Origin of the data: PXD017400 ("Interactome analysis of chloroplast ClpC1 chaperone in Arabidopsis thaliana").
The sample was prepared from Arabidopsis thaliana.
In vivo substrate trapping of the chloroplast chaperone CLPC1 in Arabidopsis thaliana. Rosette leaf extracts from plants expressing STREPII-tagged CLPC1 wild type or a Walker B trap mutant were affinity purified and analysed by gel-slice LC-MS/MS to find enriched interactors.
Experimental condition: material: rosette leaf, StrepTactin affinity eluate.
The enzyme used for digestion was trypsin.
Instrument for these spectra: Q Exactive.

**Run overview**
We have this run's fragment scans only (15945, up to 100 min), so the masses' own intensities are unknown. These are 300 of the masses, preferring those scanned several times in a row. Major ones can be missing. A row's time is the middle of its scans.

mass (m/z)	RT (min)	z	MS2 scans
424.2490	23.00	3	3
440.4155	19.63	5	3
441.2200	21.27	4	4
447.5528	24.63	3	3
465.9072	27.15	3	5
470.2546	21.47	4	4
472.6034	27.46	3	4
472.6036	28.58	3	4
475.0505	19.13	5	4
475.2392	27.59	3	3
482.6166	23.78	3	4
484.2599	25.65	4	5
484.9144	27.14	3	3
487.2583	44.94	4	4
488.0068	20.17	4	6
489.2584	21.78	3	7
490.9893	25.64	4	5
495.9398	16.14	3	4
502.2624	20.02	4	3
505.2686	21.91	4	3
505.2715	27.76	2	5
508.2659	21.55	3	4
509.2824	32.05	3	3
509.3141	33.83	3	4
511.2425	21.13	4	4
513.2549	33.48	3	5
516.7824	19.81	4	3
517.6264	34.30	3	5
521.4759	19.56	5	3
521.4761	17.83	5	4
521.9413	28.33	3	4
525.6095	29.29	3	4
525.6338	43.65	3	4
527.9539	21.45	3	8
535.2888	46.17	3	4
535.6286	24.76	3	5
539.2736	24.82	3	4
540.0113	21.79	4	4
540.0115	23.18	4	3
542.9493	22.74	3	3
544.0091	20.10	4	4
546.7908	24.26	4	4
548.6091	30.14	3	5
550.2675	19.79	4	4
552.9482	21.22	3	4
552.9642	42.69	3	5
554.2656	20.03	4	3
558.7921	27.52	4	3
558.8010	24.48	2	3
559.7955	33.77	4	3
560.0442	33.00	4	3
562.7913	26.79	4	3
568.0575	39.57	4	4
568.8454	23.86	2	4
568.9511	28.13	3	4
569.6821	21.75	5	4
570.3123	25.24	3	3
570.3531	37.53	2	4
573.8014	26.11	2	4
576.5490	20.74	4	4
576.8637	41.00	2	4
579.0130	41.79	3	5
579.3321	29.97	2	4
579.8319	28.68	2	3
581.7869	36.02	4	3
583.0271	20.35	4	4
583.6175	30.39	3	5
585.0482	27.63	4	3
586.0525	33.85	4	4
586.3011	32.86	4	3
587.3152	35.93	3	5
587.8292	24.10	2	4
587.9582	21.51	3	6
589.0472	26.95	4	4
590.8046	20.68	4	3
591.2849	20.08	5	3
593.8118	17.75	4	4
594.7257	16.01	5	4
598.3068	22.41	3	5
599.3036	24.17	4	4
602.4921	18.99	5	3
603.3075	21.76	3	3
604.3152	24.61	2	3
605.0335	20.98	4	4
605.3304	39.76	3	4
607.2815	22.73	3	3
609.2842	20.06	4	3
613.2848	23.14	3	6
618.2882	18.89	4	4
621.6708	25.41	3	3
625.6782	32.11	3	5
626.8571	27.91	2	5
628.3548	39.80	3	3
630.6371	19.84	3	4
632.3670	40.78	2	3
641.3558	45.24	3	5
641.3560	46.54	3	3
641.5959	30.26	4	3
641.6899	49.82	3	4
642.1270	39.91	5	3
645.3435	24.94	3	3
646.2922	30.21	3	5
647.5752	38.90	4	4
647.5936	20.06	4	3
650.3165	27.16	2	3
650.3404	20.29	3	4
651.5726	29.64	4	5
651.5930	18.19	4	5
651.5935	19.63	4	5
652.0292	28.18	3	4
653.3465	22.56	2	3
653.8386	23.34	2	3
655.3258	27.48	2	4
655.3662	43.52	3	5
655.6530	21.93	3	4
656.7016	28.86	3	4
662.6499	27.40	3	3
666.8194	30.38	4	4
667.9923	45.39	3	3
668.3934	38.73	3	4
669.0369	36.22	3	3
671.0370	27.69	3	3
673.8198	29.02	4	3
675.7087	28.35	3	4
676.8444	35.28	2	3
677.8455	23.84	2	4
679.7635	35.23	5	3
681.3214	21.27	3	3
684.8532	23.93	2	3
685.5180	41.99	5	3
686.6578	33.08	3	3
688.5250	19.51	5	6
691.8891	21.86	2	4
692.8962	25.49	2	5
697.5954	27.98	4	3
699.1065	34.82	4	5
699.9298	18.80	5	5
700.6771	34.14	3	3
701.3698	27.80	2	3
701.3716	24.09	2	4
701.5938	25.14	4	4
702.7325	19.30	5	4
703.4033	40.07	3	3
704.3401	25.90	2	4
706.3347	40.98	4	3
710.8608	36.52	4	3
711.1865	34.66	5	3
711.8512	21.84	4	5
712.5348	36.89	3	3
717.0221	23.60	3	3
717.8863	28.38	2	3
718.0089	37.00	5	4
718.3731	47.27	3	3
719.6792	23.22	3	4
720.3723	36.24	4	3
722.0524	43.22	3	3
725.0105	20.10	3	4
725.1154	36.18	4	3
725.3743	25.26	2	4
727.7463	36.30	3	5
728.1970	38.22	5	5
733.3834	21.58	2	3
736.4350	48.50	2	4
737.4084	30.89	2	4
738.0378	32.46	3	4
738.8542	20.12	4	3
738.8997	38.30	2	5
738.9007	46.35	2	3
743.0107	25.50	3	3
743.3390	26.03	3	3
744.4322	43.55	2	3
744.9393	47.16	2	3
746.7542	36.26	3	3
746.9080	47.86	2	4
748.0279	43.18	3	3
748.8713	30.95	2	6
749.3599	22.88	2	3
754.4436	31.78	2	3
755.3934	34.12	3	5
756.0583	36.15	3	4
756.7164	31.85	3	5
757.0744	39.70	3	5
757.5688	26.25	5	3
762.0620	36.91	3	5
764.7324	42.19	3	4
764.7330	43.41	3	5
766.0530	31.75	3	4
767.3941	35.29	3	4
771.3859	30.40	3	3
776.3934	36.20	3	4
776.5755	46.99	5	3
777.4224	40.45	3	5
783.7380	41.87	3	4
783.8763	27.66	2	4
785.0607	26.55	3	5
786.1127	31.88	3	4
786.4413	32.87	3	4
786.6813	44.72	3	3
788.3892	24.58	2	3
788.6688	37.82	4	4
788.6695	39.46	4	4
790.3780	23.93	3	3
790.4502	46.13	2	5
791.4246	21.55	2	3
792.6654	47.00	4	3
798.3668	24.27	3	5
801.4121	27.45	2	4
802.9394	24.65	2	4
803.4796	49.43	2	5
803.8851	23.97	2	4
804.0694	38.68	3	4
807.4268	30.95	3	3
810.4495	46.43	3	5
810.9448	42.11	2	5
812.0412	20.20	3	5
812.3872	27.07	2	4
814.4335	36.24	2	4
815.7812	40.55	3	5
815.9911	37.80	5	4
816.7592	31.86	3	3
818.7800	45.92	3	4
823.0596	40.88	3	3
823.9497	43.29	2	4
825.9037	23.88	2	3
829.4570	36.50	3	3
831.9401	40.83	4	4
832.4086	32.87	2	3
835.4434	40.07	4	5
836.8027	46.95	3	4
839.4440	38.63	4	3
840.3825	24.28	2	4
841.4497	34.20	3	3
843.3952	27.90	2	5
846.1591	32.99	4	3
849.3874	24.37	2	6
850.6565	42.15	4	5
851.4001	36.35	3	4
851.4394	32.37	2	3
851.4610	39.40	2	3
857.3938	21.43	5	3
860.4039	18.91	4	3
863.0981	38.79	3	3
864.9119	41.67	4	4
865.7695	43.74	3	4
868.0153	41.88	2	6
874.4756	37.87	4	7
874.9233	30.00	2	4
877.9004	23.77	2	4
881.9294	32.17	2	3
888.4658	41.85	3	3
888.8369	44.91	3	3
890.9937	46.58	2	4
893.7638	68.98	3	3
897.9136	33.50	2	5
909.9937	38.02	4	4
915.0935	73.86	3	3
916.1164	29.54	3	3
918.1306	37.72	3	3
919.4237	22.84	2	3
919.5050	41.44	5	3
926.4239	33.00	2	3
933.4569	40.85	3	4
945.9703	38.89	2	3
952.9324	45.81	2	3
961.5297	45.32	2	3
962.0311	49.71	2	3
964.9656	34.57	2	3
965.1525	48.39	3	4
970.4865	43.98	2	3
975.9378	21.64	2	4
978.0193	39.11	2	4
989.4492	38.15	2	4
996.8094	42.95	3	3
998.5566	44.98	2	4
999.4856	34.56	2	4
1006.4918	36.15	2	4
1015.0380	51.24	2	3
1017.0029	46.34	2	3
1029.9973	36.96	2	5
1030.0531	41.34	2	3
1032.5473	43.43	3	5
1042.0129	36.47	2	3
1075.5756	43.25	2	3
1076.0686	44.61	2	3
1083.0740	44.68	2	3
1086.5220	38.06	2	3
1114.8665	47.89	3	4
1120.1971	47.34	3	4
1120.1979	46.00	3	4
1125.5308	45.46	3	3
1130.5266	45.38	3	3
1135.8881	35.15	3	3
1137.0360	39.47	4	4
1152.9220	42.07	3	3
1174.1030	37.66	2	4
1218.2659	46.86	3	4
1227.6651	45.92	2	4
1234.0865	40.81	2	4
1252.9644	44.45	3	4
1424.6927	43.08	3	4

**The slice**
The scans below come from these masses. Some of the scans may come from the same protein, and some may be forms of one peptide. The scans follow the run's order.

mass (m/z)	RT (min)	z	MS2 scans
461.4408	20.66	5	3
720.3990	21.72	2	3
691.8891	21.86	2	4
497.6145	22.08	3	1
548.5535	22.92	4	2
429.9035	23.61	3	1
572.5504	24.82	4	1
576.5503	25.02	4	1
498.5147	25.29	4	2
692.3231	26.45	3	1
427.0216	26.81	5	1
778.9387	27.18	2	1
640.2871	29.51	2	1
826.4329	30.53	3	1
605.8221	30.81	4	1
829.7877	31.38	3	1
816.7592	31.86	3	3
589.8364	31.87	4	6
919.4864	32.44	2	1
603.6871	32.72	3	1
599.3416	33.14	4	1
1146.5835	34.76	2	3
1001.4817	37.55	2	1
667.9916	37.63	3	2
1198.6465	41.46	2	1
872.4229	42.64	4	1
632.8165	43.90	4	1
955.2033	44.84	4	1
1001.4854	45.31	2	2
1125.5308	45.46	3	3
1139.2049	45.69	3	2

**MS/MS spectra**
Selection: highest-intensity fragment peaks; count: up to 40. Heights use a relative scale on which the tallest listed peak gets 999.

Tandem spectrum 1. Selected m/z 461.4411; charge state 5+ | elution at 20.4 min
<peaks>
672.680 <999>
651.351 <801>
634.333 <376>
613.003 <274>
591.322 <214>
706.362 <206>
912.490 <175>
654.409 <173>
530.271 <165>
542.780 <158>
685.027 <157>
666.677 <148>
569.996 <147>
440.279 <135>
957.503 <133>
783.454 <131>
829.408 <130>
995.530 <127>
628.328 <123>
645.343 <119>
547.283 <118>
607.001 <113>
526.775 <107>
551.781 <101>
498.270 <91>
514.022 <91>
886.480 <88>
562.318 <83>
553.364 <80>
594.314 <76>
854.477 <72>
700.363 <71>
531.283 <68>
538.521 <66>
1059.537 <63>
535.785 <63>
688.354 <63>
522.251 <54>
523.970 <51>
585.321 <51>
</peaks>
Match: VSTDESDRLLKM(+15.99)EETLHKR - 99%
Peak identities:
y3: 440.279
y8-CH4SO++: 498.270
y12+++: 523.970
y8++: 530.271
y4: 553.364
y13+++: 562.318
y14+++: 591.322
y9++: 594.314
y15+++: 634.333
y5: 654.409
y16+++: 672.680
y17+++: 706.362
y6: 783.454
y14-CH4SO++: 854.477
y14++: 886.480
y7: 912.490
y8-CH4SO: 995.530
y8: 1059.537

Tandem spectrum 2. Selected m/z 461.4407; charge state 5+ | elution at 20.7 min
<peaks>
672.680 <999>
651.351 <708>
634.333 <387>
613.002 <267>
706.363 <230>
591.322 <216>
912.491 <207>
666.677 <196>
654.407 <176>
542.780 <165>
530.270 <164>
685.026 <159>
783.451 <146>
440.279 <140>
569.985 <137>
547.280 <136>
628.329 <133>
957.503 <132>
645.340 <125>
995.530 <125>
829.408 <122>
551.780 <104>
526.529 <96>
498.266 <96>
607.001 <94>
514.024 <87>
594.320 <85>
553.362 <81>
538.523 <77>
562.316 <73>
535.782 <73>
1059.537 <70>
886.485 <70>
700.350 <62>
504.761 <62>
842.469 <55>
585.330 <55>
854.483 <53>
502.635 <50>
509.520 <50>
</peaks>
The same precursor as scan 1 and at about the same time. Shared peaks include scan 1's y8++, y9++, y13+++, y14++, y14+++, y15+++, y16+++ and y17+++.
Match: VSTDESDRLLKM(+15.99)EETLHKR - 99%
Peak identities:
y3: 440.279
y8++: 530.270
y4: 553.362
y13+++: 562.316
y14+++: 591.322
y9++: 594.320
y15+++: 634.333
y5: 654.407
y16+++: 672.680
y17+++: 706.363
y6: 783.451
y14-CH4SO++: 854.483
y14++: 886.485
y7: 912.491
y8-CH4SO: 995.530
y8: 1059.537

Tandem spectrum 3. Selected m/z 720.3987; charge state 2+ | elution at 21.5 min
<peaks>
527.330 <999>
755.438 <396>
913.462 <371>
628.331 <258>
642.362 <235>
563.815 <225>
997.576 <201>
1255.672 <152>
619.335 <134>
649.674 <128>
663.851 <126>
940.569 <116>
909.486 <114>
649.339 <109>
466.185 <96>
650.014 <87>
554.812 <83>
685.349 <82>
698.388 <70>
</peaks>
Match: LAEEGK(+57.02)LDPVVGR - 75%; other - 25%
Peak identities:
y5: 527.330
y10-H2O++: 554.812
y10++: 563.815
y11-H2O++: 619.335
y11++: 628.331
y6: 642.362
y12++: 663.851
b6: 685.349
y7: 755.438
b8: 913.462
y8: 940.569
y9: 997.576
y11: 1255.672

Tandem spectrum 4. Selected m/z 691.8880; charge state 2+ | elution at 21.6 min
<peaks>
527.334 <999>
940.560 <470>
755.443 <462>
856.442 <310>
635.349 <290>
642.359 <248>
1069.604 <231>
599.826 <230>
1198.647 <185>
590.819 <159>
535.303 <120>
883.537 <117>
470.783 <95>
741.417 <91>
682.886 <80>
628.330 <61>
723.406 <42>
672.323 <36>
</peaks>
Match: LAEEGKLDPVVGR - 99%
Peak identities:
y9++: 470.783
y5: 527.334
y10++: 535.303
y11-H2O++: 590.819
y11++: 599.826
b6: 628.330
y12++: 635.349
y6: 642.359
parent-H2O++: 682.886
b7-H2O: 723.406
b7: 741.417
y7: 755.443
b8: 856.442
y8: 883.537
y9: 940.560
y10: 1069.604
y11: 1198.647

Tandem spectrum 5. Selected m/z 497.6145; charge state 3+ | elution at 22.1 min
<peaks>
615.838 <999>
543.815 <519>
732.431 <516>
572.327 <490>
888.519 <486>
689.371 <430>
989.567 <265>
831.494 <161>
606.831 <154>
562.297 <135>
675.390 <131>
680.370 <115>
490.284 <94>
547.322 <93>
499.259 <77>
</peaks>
Match: IFSGPTGVGKSELAK - 99%
Peak identities:
y11++: 543.815
y12++: 572.327
y13-H2O++: 606.831
y13++: 615.838
y6: 675.390
y14-H2O++: 680.370
y14++: 689.371
y7: 732.431
y8: 831.494
y9: 888.519
y10: 989.567

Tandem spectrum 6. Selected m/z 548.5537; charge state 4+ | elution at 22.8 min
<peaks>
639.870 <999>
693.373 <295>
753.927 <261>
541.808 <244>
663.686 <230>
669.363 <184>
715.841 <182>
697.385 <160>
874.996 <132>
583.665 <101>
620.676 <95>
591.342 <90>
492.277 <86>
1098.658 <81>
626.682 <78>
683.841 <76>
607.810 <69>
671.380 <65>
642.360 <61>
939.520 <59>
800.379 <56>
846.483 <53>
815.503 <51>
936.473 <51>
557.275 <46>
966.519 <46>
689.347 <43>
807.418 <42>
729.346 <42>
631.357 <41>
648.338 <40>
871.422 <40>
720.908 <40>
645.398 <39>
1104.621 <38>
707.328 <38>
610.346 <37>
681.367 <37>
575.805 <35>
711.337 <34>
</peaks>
Match: LAEEGK(+57.02)LDPVVGRQPQIER - 70%; other - 30%
Peak identities:
y8++: 492.277
y9++: 541.808
y15+++: 583.665
y10++: 591.342
y16+++: 626.682
y11-NH3++: 631.357
y11++: 639.870
y5: 642.360
y18+++: 693.373
y12++: 697.385
y13++: 753.927
y14++: 846.483
y15++: 874.996
y16++: 939.520
y8-NH3: 966.519

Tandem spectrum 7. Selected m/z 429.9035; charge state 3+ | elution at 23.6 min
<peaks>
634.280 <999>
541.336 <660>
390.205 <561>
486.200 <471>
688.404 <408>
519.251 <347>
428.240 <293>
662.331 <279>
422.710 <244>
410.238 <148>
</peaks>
Match: KAIDLIDEAGSR - 90%
Peak identities:
y4: 390.205
b4-H2O: 410.238
y5: 519.251
b5: 541.336
y6: 634.280

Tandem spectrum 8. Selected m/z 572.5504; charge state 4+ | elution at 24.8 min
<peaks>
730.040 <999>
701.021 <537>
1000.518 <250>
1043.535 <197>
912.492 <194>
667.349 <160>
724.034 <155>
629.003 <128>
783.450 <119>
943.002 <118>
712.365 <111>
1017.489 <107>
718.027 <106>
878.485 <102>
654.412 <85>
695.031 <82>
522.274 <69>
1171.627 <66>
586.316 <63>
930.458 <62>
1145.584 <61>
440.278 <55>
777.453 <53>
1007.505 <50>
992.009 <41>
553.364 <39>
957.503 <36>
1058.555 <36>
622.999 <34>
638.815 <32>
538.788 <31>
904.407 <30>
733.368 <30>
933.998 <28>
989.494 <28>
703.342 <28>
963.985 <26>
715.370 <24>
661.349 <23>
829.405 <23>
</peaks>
Against scan 2, the neutral mass is about 15.99 Da lighter. Shared peaks include scan 2's y3, y4, y5, y6 and y7. Shifted by that mass, divided by the ion's charge: scan 2's y8 to 1043.535, y8++ to 522.274, y9++ to 586.316, y14++ to 878.485, y15+++ to 629.003.
Match: VSTDESDRLLKMEETLHKR - 99%
Peak identities:
y3: 440.278
y8++: 522.274
y4: 553.364
y9++: 586.316
y15+++: 629.003
y5: 654.412
y16+++: 667.349
y17+++: 701.021
y18+++: 730.040
y12++: 777.453
y6: 783.450
y14++: 878.485
y7: 912.492
y15-H2O++: 933.998
y15++: 943.002
y16-NH3++: 992.009
y16++: 1000.518
y8: 1043.535
y9: 1171.627

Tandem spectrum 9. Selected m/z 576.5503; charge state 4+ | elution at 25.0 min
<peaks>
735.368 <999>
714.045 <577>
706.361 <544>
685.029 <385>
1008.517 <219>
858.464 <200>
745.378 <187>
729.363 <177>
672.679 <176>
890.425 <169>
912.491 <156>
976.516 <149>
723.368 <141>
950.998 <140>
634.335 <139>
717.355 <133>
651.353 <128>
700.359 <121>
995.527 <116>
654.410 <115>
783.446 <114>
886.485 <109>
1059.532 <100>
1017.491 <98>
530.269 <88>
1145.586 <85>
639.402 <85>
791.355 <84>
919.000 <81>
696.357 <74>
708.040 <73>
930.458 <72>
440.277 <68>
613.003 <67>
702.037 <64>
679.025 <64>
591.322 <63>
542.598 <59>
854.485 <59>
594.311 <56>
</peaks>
The same neutral mass as scan 1, at another charge, but 5 min later. Recurring here: scan 1's y8, y8++, y9++, y14++, y14+++, y15+++, y16+++ and y17+++.
Match: VSTDESDRLLKM(+15.99)EETLHKR - 99%
Peak identities:
y3: 440.277
y8++: 530.269
y14+++: 591.322
y9++: 594.311
y15+++: 634.335
y5: 654.410
y16+++: 672.679
b12++: 696.357
y17+++: 706.361
y18+++: 735.368
y6: 783.446
y14-CH4SO++: 854.485
y14++: 886.485
y7: 912.491
y15-CH4SO++: 919.000
y15++: 950.998
y16-CH4SO++: 976.516
y8-CH4SO: 995.527
y16++: 1008.517
y8: 1059.532

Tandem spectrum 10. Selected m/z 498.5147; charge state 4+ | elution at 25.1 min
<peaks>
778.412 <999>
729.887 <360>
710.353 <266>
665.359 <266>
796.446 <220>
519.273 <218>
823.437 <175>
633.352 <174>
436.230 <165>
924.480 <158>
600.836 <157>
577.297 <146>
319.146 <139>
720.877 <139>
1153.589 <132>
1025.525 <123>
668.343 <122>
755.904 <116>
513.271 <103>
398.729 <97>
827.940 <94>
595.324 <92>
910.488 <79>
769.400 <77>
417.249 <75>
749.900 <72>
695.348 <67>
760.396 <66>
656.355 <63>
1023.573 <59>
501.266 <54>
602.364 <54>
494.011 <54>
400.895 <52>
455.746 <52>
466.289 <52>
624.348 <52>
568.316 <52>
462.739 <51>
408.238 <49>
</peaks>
Match: HAQVPEEARELEK(+57.02)ELR - 35%; other - 65%
Peak identities:
b3-H2O: 319.146
y9+++: 400.895
a4: 408.238
y3: 417.249
b4: 436.230
parent-H2O++++: 494.011
y12+++: 519.273
y9++: 600.836
y4: 602.364
y10-H2O++: 656.355
y10++: 665.359
b12++: 695.348
y11-H2O++: 720.877
y11++: 729.887
y12-H2O++: 769.400
y12++: 778.412
y13++: 827.940

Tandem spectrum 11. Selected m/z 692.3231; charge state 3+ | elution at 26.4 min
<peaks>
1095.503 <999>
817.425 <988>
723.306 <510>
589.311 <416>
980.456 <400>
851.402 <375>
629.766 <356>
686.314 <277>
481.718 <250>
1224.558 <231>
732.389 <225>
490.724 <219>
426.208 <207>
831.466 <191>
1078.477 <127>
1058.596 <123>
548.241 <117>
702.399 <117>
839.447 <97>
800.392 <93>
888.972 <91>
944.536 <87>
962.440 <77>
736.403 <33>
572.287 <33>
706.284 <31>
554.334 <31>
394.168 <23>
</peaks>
Match: RIGFDLDYDEKD(-18.01)SSYNR - 25%; RIGFDLDYDEKDSS(-18.01)YNR - 5%; RIGFDLDYDEKDS(-18.01)SYNR - 5%; other - 65%
The peaks do not settle the modification site.
Peak identities for the first candidate:
y7++: 426.208
y8-H2O++: 481.718
y8++: 490.724
y9++: 548.241
b5-NH3: 572.287
b5: 589.311
y10++: 629.766
parent-H2O+++: 686.314
b6: 702.399
y6-NH3: 706.284
y6: 723.306
b7-NH3: 800.392
b7: 817.425
y7: 851.402
y8-H2O: 962.440
y8: 980.456
b9-NH3: 1078.477
b9: 1095.503
b10: 1224.558

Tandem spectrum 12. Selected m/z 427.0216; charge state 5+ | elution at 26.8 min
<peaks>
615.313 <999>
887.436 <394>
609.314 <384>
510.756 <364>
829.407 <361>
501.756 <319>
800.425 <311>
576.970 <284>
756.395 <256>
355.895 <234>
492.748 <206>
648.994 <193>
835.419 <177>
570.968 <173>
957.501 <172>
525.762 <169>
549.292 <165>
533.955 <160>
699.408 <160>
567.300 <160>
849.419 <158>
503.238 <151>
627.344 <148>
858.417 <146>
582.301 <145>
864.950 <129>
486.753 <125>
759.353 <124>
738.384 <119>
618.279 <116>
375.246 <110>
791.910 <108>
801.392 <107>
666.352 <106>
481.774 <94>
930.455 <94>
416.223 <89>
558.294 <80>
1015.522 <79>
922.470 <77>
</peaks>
Relative to scan 8, this peptide measures about 156.10 Da lighter. Moved by the same mass, divided by the ion's charge: scan 8's y6 to 627.344 (y5 here), y7 to 756.395 (y6 here), y8 to 887.436 (y7 here), y9 to 1015.522 (y8 here), y12++ to 699.408 (y11++ here).
Match: VSTDESDRLLKMEETLHK - 99%
Peak identities:
y13+++: 533.955
y14+++: 576.970
y15+++: 615.313
y5: 627.344
y16+++: 648.994
y11++: 699.408
y6-H2O: 738.384
y6: 756.395
y13-NH3++: 791.910
y13++: 800.425
y14++: 864.950
y7: 887.436
y15++: 922.470
y8: 1015.522

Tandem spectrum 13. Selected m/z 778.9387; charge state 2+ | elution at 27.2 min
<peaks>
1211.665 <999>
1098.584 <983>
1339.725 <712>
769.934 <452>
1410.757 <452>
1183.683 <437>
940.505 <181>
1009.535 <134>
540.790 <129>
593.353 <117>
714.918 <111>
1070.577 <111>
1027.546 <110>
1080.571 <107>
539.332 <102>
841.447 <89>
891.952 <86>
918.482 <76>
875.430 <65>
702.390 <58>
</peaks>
Match: EIELRAEVSAIQAK - 99%
Peak identities:
b10-H2O++: 540.790
y11++: 593.353
parent-H2O++: 769.934
b7: 841.447
b8: 940.505
b9-H2O: 1009.535
b9: 1027.546
b10-H2O: 1080.571
b10: 1098.584
b11: 1211.665
b12: 1339.725
b13: 1410.757

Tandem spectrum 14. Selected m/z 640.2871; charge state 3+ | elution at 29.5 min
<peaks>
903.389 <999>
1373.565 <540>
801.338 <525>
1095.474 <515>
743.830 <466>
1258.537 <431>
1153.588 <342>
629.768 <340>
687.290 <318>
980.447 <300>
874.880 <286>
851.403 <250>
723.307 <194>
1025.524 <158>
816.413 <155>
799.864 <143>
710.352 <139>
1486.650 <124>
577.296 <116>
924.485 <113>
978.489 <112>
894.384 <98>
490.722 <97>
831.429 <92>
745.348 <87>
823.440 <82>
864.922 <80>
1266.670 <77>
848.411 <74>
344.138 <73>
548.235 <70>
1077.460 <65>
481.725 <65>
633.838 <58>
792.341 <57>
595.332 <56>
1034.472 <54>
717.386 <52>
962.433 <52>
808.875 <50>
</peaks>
Match: IGFDLDYDEKD(-18.01)SSYNR - 60%; IGFDLDYDEKDS(-18.01)SYNR - 10%; IGFDLDYDEKDSS(-18.01)YNR - 10%; other - 20%
The peaks do not settle the modification site.
Peak identities for the first candidate:
y8-H2O++: 481.725
y8++: 490.722
y9++: 548.235
y10++: 629.768
y11++: 687.290
y6: 723.307
y12++: 743.830
y13-H2O++: 792.341
y13++: 801.338
y7: 851.403
y14++: 874.880
y15-H2O++: 894.384
y15++: 903.389
y8-H2O: 962.433
y8: 980.447
y9-H2O: 1077.460
y9: 1095.474
y10: 1258.537
y11: 1373.565
y12: 1486.650

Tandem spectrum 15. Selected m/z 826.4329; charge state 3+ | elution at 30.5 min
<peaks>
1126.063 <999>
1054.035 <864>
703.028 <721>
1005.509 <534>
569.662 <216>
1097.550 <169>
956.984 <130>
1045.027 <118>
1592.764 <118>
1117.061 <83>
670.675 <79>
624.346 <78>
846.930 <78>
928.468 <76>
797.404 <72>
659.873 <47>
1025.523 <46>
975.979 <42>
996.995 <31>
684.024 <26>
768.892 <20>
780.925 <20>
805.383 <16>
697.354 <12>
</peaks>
Match: LIGSPPGYVGYTE(+57.02)GGQLTEAVRR - 20%; LIGSPPGYVGYTEGGQLTE(+57.02)AVRR - 15%; other - 65%
The peaks do not settle the modification site.
Peak identities for the first candidate:
y13++: 768.892
y14++: 797.404
y15++: 846.930
y16++: 928.468
y17++: 956.984
y18-NH3++: 996.995
y18++: 1005.509
y19-H2O++: 1045.027
y19++: 1054.035
y20++: 1097.550
y21-H2O++: 1117.061
y21++: 1126.063

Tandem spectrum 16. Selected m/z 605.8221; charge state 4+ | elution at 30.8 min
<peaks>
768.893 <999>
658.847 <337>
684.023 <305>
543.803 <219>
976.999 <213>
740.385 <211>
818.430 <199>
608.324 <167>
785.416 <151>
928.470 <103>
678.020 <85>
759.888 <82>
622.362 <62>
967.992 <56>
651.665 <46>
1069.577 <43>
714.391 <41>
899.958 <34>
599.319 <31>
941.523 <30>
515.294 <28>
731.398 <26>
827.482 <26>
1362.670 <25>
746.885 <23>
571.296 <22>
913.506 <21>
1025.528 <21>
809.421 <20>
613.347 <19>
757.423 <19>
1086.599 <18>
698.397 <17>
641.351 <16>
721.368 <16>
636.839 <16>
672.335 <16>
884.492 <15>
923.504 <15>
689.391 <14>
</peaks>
Match: LIGSPPGYVGYTEGGQLTEAVRR - 99%
Peak identities:
y9++: 515.294
y10++: 543.803
y11-H2O++: 599.319
y11++: 608.324
y5-NH3: 613.347
b7: 622.362
y18+++: 651.665
y12++: 658.847
y19+++: 684.023
y6-NH3: 714.391
y13++: 740.385
a8: 757.423
y14-H2O++: 759.888
y14++: 768.893
b8: 785.416
y15-H2O++: 809.421
y15++: 818.430
y7-NH3: 827.482
b9: 884.492
y16++: 899.958
b10-H2O: 923.504
y17++: 928.470
b10: 941.523
y18-H2O++: 967.992
y18++: 976.999
y19++: 1025.528
y10-NH3: 1069.577
y10: 1086.599

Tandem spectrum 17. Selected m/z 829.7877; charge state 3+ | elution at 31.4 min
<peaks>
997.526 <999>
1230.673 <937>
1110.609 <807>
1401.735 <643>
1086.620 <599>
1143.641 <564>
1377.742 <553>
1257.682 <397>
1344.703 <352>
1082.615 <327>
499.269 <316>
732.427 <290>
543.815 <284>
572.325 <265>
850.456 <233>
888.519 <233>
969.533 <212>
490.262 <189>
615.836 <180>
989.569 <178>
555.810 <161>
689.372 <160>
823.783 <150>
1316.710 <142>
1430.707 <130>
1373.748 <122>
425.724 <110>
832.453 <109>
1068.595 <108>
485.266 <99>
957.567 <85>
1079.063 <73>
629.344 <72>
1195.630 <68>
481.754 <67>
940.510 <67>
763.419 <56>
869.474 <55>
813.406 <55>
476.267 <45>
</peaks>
Compared with scan 5, this peptide measures about 996.52 Da heavier. Recurring here: scan 5's y7, y9, y10, y11++, y12++, y13++ and y14++.
Match: NPNRPIASFIFSGPTGVGKSELAK - 90%
Peak identities:
b9-H2O++: 490.262
b9++: 499.269
y11++: 543.815
b10++: 555.810
y12++: 572.325
y13++: 615.836
b11++: 629.344
y14++: 689.372
y7: 732.427
b7: 763.419
parent-H2O+++: 823.783
b8-H2O: 832.453
b8: 850.456
y9: 888.519
a9: 969.533
y10: 989.569
b9: 997.526
b21++: 1079.063
a10: 1082.615
y11: 1086.620
b10: 1110.609
y12: 1143.641
y13: 1230.673
b11: 1257.682
a12: 1316.710
b12: 1344.703
y14: 1377.742
b13: 1401.735

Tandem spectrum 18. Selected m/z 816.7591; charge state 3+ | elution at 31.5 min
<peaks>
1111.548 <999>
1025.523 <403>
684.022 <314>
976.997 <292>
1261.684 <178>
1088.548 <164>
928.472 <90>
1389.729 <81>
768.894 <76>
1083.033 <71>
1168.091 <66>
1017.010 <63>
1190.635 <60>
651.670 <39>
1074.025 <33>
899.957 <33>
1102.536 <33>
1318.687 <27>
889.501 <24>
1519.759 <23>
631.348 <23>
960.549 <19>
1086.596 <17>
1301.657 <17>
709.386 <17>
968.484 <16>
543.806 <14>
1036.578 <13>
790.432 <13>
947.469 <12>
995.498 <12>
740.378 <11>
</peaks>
Match: LIGS(+27.99)PPGYVGYTEGGQLTEAVRR - 40%; other - 60%
Peak identities:
y10++: 543.806
y13++: 740.378
y14++: 768.894
y16++: 899.957
y17++: 928.472
y18-NH3++: 968.484
y18++: 976.997
y19-NH3++: 1017.010
y19++: 1025.523
y20-H2O++: 1074.025
y20++: 1083.033
y10: 1086.596
y21-H2O++: 1102.536
y21++: 1111.548
y22++: 1168.091
y14-NH3: 1519.759

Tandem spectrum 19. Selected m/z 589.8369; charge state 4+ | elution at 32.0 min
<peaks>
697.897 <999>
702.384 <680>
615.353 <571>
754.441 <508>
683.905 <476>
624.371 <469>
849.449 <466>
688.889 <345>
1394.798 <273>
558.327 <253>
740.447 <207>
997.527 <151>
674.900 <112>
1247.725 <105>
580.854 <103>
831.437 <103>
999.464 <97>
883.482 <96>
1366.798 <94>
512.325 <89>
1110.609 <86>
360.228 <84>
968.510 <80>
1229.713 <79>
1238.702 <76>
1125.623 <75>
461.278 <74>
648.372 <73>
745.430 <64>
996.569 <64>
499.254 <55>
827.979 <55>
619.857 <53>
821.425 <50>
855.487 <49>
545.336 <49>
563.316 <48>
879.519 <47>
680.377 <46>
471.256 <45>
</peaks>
Match: VGLKNPNRPIASFIFSGPTGVGK - 99%
Peak identities:
y4: 360.228
y5: 461.278
b5: 512.325
b10++: 545.336
y6: 558.327
b11++: 580.854
y7: 615.353
b12++: 624.371
b13-H2O++: 688.889
b13++: 697.897
y8: 702.384
b14-H2O++: 745.430
b14++: 754.441
b15++: 827.979
y9-H2O: 831.437
y9: 849.449
b8: 879.519
b12-H2O: 1229.713
b12: 1247.725
a13: 1366.798
b13: 1394.798

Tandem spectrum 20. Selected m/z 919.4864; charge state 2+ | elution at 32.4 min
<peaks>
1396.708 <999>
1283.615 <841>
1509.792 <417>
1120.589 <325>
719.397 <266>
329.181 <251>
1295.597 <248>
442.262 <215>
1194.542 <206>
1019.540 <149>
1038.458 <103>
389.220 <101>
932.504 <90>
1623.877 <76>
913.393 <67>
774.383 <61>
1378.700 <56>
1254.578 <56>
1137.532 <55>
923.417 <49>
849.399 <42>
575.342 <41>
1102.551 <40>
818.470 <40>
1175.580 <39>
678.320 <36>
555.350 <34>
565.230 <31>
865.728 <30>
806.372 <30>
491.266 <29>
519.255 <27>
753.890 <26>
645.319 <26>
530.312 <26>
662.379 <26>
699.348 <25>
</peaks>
Match: NTLLIM(+31.99)TSNVGSSVIEK - 90%
Peak identities:
b3: 329.181
b4: 442.262
b5: 555.350
y5: 575.342
y6: 662.379
y7: 719.397
y8: 818.470
y9: 932.504
y10: 1019.540
b10-NH3: 1102.551
y11: 1120.589
y12: 1283.615
y13-H2O: 1378.700
y13: 1396.708
y14: 1509.792

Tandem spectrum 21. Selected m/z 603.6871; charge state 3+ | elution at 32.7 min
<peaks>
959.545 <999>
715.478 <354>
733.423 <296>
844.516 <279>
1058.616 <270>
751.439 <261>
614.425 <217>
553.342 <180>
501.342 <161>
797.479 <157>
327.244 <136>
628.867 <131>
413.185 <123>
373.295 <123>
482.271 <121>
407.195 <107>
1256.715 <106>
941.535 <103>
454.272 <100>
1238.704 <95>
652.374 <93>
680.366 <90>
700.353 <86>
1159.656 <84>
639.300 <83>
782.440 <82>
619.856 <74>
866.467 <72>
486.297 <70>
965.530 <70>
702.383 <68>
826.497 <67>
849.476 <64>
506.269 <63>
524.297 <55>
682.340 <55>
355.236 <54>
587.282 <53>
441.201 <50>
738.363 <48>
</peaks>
Match: VKVPEPTVDETIQILK - 99%
Peak identities:
b3: 327.244
internal-IQI: 355.236
internal-KVPE: 454.272
y4: 501.342
b5: 553.342
y5: 614.425
y11-H2O++: 619.856
y11++: 628.867
internal-PEPTVD: 639.300
y6: 715.478
b7-H2O: 733.423
b7: 751.439
y14-H2O++: 782.440
y7-H2O: 826.497
y7: 844.516
y8-H2O: 941.535
y8: 959.545
b9: 965.530
y9: 1058.616
y10: 1159.656
y11-H2O: 1238.704
y11: 1256.715

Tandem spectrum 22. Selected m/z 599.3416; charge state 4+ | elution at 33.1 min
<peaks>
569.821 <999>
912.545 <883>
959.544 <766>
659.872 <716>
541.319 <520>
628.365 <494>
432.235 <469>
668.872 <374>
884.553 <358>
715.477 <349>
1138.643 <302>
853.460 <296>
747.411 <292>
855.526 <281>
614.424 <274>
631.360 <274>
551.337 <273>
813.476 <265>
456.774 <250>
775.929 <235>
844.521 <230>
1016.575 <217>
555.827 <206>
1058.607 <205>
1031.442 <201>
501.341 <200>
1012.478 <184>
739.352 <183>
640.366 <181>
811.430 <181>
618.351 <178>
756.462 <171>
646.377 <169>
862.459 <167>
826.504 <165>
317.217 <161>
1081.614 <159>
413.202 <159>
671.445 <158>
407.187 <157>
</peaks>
Compared with scan 21, the neutral mass is about 585.30 Da heavier. The peaks in common include scan 21's y4, y5, y6, y7, y8 and y9. Moved by the same mass: that scan's b3 to 912.545 (b7 here), b5 to 1138.643 (b9 here).
Match: RFQPVK(+57.02)VPEPTVDETIQILK - 75%; other - 25%
Peak identities:
internal-PTVD: 413.202
b3: 432.235
b7++: 456.774
y4: 501.341
b9++: 569.821
y5: 614.424
b10++: 618.351
b5: 628.365
b11-H2O++: 659.872
b11++: 668.872
y6: 715.477
b13++: 775.929
b6: 813.476
y7-H2O: 826.504
y7: 844.521
a7: 884.553
b7: 912.545
y8: 959.544
y9: 1058.607
b9: 1138.643

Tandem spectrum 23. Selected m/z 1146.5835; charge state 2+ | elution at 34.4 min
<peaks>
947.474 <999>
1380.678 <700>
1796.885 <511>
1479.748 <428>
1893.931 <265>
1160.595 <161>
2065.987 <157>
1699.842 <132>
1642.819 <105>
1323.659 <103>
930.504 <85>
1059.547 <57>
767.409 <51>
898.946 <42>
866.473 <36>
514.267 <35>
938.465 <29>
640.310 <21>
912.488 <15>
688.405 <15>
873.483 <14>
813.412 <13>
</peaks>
Match: LIGS(+27.99)PPGYVGYTEGGQLTEAVR - 85%; other - 15%
Peak identities:
internal-PPGYV: 514.267
y6: 688.405
b8: 813.412
y8: 873.483
y17++: 898.946
b9: 912.488
y9: 930.504
y18-H2O++: 938.465
y18++: 947.474
y10: 1059.547
y11: 1160.595
y12: 1323.659
y13: 1380.678
y14: 1479.748
y15: 1642.819
y16: 1699.842
y17: 1796.885
y18: 1893.931
y20: 2065.987

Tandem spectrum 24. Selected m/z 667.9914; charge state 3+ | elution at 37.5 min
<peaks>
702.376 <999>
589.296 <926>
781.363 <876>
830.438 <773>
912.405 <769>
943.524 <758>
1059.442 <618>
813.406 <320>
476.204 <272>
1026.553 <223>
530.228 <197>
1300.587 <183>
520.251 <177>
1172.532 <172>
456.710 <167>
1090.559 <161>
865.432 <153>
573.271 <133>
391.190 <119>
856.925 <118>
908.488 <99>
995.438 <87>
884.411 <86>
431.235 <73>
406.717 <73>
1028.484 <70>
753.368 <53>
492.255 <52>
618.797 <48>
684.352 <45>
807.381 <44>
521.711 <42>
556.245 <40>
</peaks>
Match: AHPDVFNMM(+15.99)LQILEDGR - 99%
Peak identities:
b7++: 391.190
y7-H2O++: 406.717
b8++: 456.710
y4: 476.204
a5: 492.255
b5: 520.251
b9-NH3++: 521.711
b9++: 530.228
internal-PDVFN: 573.271
y5: 589.296
y6: 702.376
a7: 753.368
b7: 781.363
y7-NH3: 813.406
y7: 830.438
a8: 884.411
b8: 912.405
y8: 943.524
b9-CH4SO: 995.438
b9: 1059.442
y9: 1090.559
b10: 1172.532
b11: 1300.587

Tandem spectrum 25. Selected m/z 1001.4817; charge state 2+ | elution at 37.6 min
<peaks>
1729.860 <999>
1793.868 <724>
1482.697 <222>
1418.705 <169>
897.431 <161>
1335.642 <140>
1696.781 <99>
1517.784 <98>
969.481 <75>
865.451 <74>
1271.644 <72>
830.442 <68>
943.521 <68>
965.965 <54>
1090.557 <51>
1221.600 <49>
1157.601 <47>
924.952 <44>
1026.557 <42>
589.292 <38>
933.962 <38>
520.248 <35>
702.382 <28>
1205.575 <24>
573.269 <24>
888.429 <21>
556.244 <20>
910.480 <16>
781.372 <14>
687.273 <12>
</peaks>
Same neutral mass as scan 24, in a different charge state and at about the same time. Shared peaks include scan 24's b5, b7, y5, y6, y7, y8 and y9.
Match: AHPDVFNMM(+15.99)LQILEDGR - 98%
Peak identities:
b5: 520.248
internal-PDVFN: 573.269
y5: 589.292
y6: 702.382
b7: 781.372
y7: 830.442
y15-H2O++: 888.429
y15++: 897.431
y16-CH4SO++: 933.962
y8: 943.521
y16++: 965.965
parent-CH4SO++: 969.481
y9-CH4SO: 1026.557
y9: 1090.557
y10-CH4SO: 1157.601
y10: 1221.600
y11-CH4SO: 1271.644
y11: 1335.642
y12-CH4SO: 1418.705
y12: 1482.697
y13-CH4SO: 1517.784
y14: 1696.781
y15-CH4SO: 1729.860
y15: 1793.868

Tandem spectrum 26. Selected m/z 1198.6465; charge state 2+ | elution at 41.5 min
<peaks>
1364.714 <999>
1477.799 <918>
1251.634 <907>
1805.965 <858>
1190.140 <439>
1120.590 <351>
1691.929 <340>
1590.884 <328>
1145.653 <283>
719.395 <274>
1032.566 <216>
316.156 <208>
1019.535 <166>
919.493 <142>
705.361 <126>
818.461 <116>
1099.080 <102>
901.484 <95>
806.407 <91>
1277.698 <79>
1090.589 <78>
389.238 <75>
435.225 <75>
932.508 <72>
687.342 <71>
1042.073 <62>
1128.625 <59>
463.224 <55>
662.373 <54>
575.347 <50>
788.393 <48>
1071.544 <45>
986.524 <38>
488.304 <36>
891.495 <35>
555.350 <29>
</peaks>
Compared with scan 20, this peptide measures about 558.32 Da heavier. The peaks in common include that scan's y5, y6, y7, y8, y9, y10 and y11.
Match: TVDFKNTLLIMTSNVGSSVIEK - 99%
Peak identities:
b3: 316.156
y3: 389.238
a4: 435.225
b4: 463.224
y4: 488.304
y5: 575.347
y6: 662.373
b6-H2O: 687.342
b6: 705.361
y7: 719.395
b7-H2O: 788.393
b7: 806.407
y8: 818.461
a8: 891.495
b8-H2O: 901.484
b8: 919.493
y9: 932.508
y10: 1019.535
b9: 1032.566
y11: 1120.590
b10-NH3: 1128.625
b10: 1145.653
parent-NH3++: 1190.140
y12: 1251.634
y13: 1364.714
y14: 1477.799
y15: 1590.884
y16: 1691.929
y17: 1805.965

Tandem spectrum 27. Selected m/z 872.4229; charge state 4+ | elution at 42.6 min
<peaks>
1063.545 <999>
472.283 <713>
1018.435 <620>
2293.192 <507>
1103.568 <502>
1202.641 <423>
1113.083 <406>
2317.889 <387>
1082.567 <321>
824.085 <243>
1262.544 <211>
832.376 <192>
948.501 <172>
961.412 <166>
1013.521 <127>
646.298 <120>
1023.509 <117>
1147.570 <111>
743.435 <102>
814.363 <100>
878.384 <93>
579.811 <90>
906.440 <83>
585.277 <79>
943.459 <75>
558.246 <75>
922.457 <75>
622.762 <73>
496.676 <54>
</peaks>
Match: KAESETGEEGPM(+15.99)VTESDIQHIVSSWTGIPVEK - 90%
Peak identities:
y4: 472.283
b11++: 558.246
b12-H2O++: 622.762
b6: 646.298
y7: 743.435
b8-H2O: 814.363
b8: 832.376
y17++: 948.501
b9: 961.412
b10: 1018.435
y19++: 1063.545
y10: 1103.568
y20++: 1113.083
y11: 1202.641
b12: 1262.544

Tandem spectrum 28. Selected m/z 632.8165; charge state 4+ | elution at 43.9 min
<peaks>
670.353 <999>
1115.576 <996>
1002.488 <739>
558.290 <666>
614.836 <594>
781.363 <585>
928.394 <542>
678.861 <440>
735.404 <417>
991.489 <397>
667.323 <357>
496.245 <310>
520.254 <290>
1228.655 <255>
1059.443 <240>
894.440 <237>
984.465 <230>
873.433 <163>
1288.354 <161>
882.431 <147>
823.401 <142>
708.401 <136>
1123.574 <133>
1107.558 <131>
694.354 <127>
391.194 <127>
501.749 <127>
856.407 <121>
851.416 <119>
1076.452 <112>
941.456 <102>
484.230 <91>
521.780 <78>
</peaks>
Match: AHPDVFNM(+15.99)MLQILED(-18.01)GRLTDSK - 15%; AHPDVFNM(+15.99)MLQILEDGRLTD(-18.01)SK - 10%; AHPDVFNM(+15.99)MLQILEDGRLT(-18.01)DSK - 5%; other - 70%
The peaks do not settle the modification site.
Peak identities for the first candidate:
y9++: 501.749
b5: 520.254
y10++: 558.290
y11++: 614.836
b6: 667.323
y12-NH3++: 670.353
y12++: 678.861
y13++: 735.404
b7: 781.363
b8: 928.394
y9: 1002.488
b9: 1059.443
y10: 1115.576
y11: 1228.655

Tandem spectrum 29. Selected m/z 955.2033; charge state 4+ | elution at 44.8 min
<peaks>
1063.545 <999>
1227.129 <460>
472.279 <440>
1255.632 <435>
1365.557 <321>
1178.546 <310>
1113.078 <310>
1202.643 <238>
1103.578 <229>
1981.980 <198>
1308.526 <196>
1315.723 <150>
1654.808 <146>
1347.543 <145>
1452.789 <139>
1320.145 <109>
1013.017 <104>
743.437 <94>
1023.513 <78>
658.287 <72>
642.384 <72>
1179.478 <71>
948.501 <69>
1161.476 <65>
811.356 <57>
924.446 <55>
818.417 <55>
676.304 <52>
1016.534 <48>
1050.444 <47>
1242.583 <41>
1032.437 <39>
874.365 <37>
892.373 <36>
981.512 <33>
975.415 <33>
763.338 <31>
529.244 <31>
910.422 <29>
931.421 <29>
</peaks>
Against scan 27, the neutral mass is about 331.12 Da heavier. The peaks in common include that scan's y4, y7, y10, y11, y17++, y19++ and y20++.
Match: EMSKAESETGEEGPMVTESDIQHIVSSWTGIPVEK - 99%
Peak identities:
y4: 472.279
b5-H2O: 529.244
y6: 642.384
b6-H2O: 658.287
b6: 676.304
y7: 743.437
b7: 763.338
y22+++: 818.417
b8-H2O: 874.365
b8: 892.373
y17++: 948.501
b9-H2O: 975.415
y18++: 1013.017
y9: 1016.534
b10-H2O: 1032.437
b10: 1050.444
y19++: 1063.545
y10: 1103.578
y20++: 1113.078
b11-H2O: 1161.476
b11: 1179.478
y11: 1202.643
y22++: 1227.129
y23++: 1255.632
b12: 1308.526
y12: 1315.723
y24++: 1320.145
b13-H2O: 1347.543
b13: 1365.557
y13: 1452.789

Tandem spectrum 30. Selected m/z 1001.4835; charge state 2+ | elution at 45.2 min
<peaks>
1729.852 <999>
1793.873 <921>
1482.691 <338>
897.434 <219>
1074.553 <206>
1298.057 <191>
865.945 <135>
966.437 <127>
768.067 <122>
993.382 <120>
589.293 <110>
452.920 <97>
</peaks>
The same precursor as scan 25, but 8 min later. A modification may sit on another residue here, which would move the fragments between the two sites. Recurring here: that scan's y5, y12, y15 and y15++.
Match: AHPDVFNM(+15.99)MLQILEDGR - 80%; AHPDVFNMM(+15.99)LQILEDGR - 5%
The peaks do not settle the modification site.
Peak identities for the first candidate:
y5: 589.293
y15++: 897.434
y9: 1074.553
y12: 1482.691
y15-CH4SO: 1729.852
y15: 1793.873

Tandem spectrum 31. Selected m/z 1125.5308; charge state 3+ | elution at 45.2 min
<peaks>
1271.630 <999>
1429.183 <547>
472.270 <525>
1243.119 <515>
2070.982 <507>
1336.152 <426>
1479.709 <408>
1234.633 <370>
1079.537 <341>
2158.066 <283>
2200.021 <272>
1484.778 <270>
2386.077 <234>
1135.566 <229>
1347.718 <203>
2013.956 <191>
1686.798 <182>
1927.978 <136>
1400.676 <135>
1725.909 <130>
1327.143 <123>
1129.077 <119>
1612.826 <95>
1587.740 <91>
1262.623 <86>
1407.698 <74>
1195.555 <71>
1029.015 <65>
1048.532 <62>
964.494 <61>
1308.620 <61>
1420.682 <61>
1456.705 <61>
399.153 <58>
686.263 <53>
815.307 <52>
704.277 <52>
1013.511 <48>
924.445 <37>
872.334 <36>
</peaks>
Match: AESETGEEGPMVTESDIQHIVSSW(+31.99)TGIPVEK - 85%; other - 15%
Peak identities:
b4-H2O: 399.153
b7-H2O: 686.263
b7: 704.277
b8-H2O: 815.307
b9-H2O: 872.334
y17++: 964.494
y18++: 1029.015
y9: 1048.532
y19++: 1079.537
y20++: 1129.077
y10: 1135.566
y11: 1234.633
y22++: 1243.119
y23-H2O++: 1262.623
y23++: 1271.630
y24-H2O++: 1327.143
y24++: 1336.152
y12: 1347.718
y25++: 1400.676
y26-NH3++: 1420.682
y26++: 1429.183
y27++: 1479.709
y13: 1484.778
y29++: 1587.740
y14: 1612.826
y15: 1725.909
y17: 1927.978
y19: 2158.066

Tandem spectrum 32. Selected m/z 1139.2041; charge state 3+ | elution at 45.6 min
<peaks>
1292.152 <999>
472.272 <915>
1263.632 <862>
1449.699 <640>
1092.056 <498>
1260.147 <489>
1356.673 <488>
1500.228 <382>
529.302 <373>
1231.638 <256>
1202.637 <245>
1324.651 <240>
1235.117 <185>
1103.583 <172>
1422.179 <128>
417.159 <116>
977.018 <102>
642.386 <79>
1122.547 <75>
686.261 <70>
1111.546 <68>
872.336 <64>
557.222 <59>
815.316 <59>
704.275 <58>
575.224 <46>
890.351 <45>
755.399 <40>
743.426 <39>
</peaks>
Match: AESETGEEGPM(+15.99)VTESDIQH(+57.02)IVSSWTGIPVEK - 15%; AESETGEEGPM(+15.99)VTESD(+57.02)IQHIVSSWTGIPVEK - 10%; AESETGEEGPM(+15.99)VTE(+57.02)SDIQHIVSSWTGIPVEK - 10%; other - 65%
The peaks do not settle the modification site.
Peak identities for the first candidate:
b4: 417.159
y4: 472.272
b6-H2O: 557.222
b6: 575.224
y6: 642.386
b7-H2O: 686.261
b7: 704.275
y7: 743.426
y13++: 755.399
b8-H2O: 815.316
b9-H2O: 872.336
b9: 890.351
y17++: 977.018
y19++: 1092.056
y10: 1103.583
y11: 1202.637
y22-CH4SO++: 1231.638
y23-CH4SO++: 1260.147
y22++: 1263.632
y23++: 1292.152
y24++: 1356.673
y26++: 1449.699
y27++: 1500.228

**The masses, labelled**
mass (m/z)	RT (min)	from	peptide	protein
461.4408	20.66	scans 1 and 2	VSTDESDRLLKM(+15.99)EETLHKR	CLPC1
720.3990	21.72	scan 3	LAEEGK(+57.02)LDPVVGR (uncertain)	CLPC1 (or a close relative), if the peptide is right
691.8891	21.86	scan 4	LAEEGKLDPVVGR	CLPC1 (or a close relative)
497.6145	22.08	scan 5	IFSGPTGVGKSELAK	CLPC1 (or a close relative)
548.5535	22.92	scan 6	LAEEGK(+57.02)LDPVVGRQPQIER (uncertain)	CLPC1 (or a close relative), if the peptide is right
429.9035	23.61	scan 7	KAIDLIDEAGSR	CLPC1 (or a close relative)
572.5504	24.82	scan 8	VSTDESDRLLKMEETLHKR	CLPC1
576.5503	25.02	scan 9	VSTDESDRLLKM(+15.99)EETLHKR	CLPC1
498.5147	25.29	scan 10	HAQVPEEARELEK(+57.02)ELR (only a guess)	CLPC1, if the peptide is right
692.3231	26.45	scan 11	RIGFDLDYDEKD(-18.01)SSYNR (only a guess)	CLPC1, if the peptide is right
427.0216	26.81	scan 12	VSTDESDRLLKMEETLHK	CLPC1
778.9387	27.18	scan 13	EIELRAEVSAIQAK	CLPC1
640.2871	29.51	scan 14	IGFDLDYDEKD(-18.01)SSYNR (site uncertain)	CLPC1
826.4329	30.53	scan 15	LIGSPPGYVGYTE(+57.02)GGQLTEAVRR (only a guess)	CLPC1 (or a close relative), if the peptide is right
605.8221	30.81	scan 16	LIGSPPGYVGYTEGGQLTEAVRR	CLPC1 (or a close relative)
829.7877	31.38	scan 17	NPNRPIASFIFSGPTGVGKSELAK	CLPC1 (or a close relative)
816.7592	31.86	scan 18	LIGS(+27.99)PPGYVGYTEGGQLTEAVRR (only a guess)	CLPC1 (or a close relative), if the peptide is right
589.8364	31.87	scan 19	VGLKNPNRPIASFIFSGPTGVGK	CLPC1 (or a close relative)
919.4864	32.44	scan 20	NTLLIM(+31.99)TSNVGSSVIEK	CLPC1 (or a close relative)
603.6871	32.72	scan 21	VKVPEPTVDETIQILK	CLPC1
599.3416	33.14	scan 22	RFQPVK(+57.02)VPEPTVDETIQILK (uncertain)	CLPC1, if the peptide is right
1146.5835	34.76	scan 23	LIGS(+27.99)PPGYVGYTEGGQLTEAVR	CLPC1 (or a close relative)
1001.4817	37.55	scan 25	AHPDVFNMM(+15.99)LQILEDGR	CLPC1 (or a close relative)
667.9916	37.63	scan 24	AHPDVFNMM(+15.99)LQILEDGR	CLPC1 (or a close relative)
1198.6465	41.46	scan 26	TVDFKNTLLIMTSNVGSSVIEK	CLPC1 (or a close relative)
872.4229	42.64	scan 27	KAESETGEEGPM(+15.99)VTESDIQHIVSSWTGIPVEK	CLPC1
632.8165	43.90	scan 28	AHPDVFNM(+15.99)MLQILED(-18.01)GRLTDSK (only a guess)	CLPC1 (or a close relative), if the peptide is right
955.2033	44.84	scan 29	EMSKAESETGEEGPMVTESDIQHIVSSWTGIPVEK	CLPC1
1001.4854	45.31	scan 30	AHPDVFNM(+15.99)MLQILEDGR (site uncertain)	CLPC1 (or a close relative)
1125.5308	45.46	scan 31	AESETGEEGPMVTESDIQHIVSSW(+31.99)TGIPVEK	CLPC1
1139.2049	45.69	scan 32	AESETGEEGPM(+15.99)VTESDIQH(+57.02)IVSSWTGIPVEK (only a guess)	CLPC1, if the peptide is right

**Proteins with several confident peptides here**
- Scans 1, 2, 4, 5, 7, 8, 9, 12, 13, 14, 16, 17, 19, 20, 21, 23, 24, 25, 26, 27, 29, 30 and 31: 18 peptides of Chaperone protein ClpC1, chloroplastic (CLPC1, Q9FI56). These scans cover residues 267-279, 431-446, 484-495, 540-553, 556-609, 629-656, 686-708, 722-738, 746-767 and 772-787 of its 929 residues. 10 of the peptides could also come from a close relative. Scans 3, 6, 10, 11, 15, 18, 22, 28 and 32 may belong here too.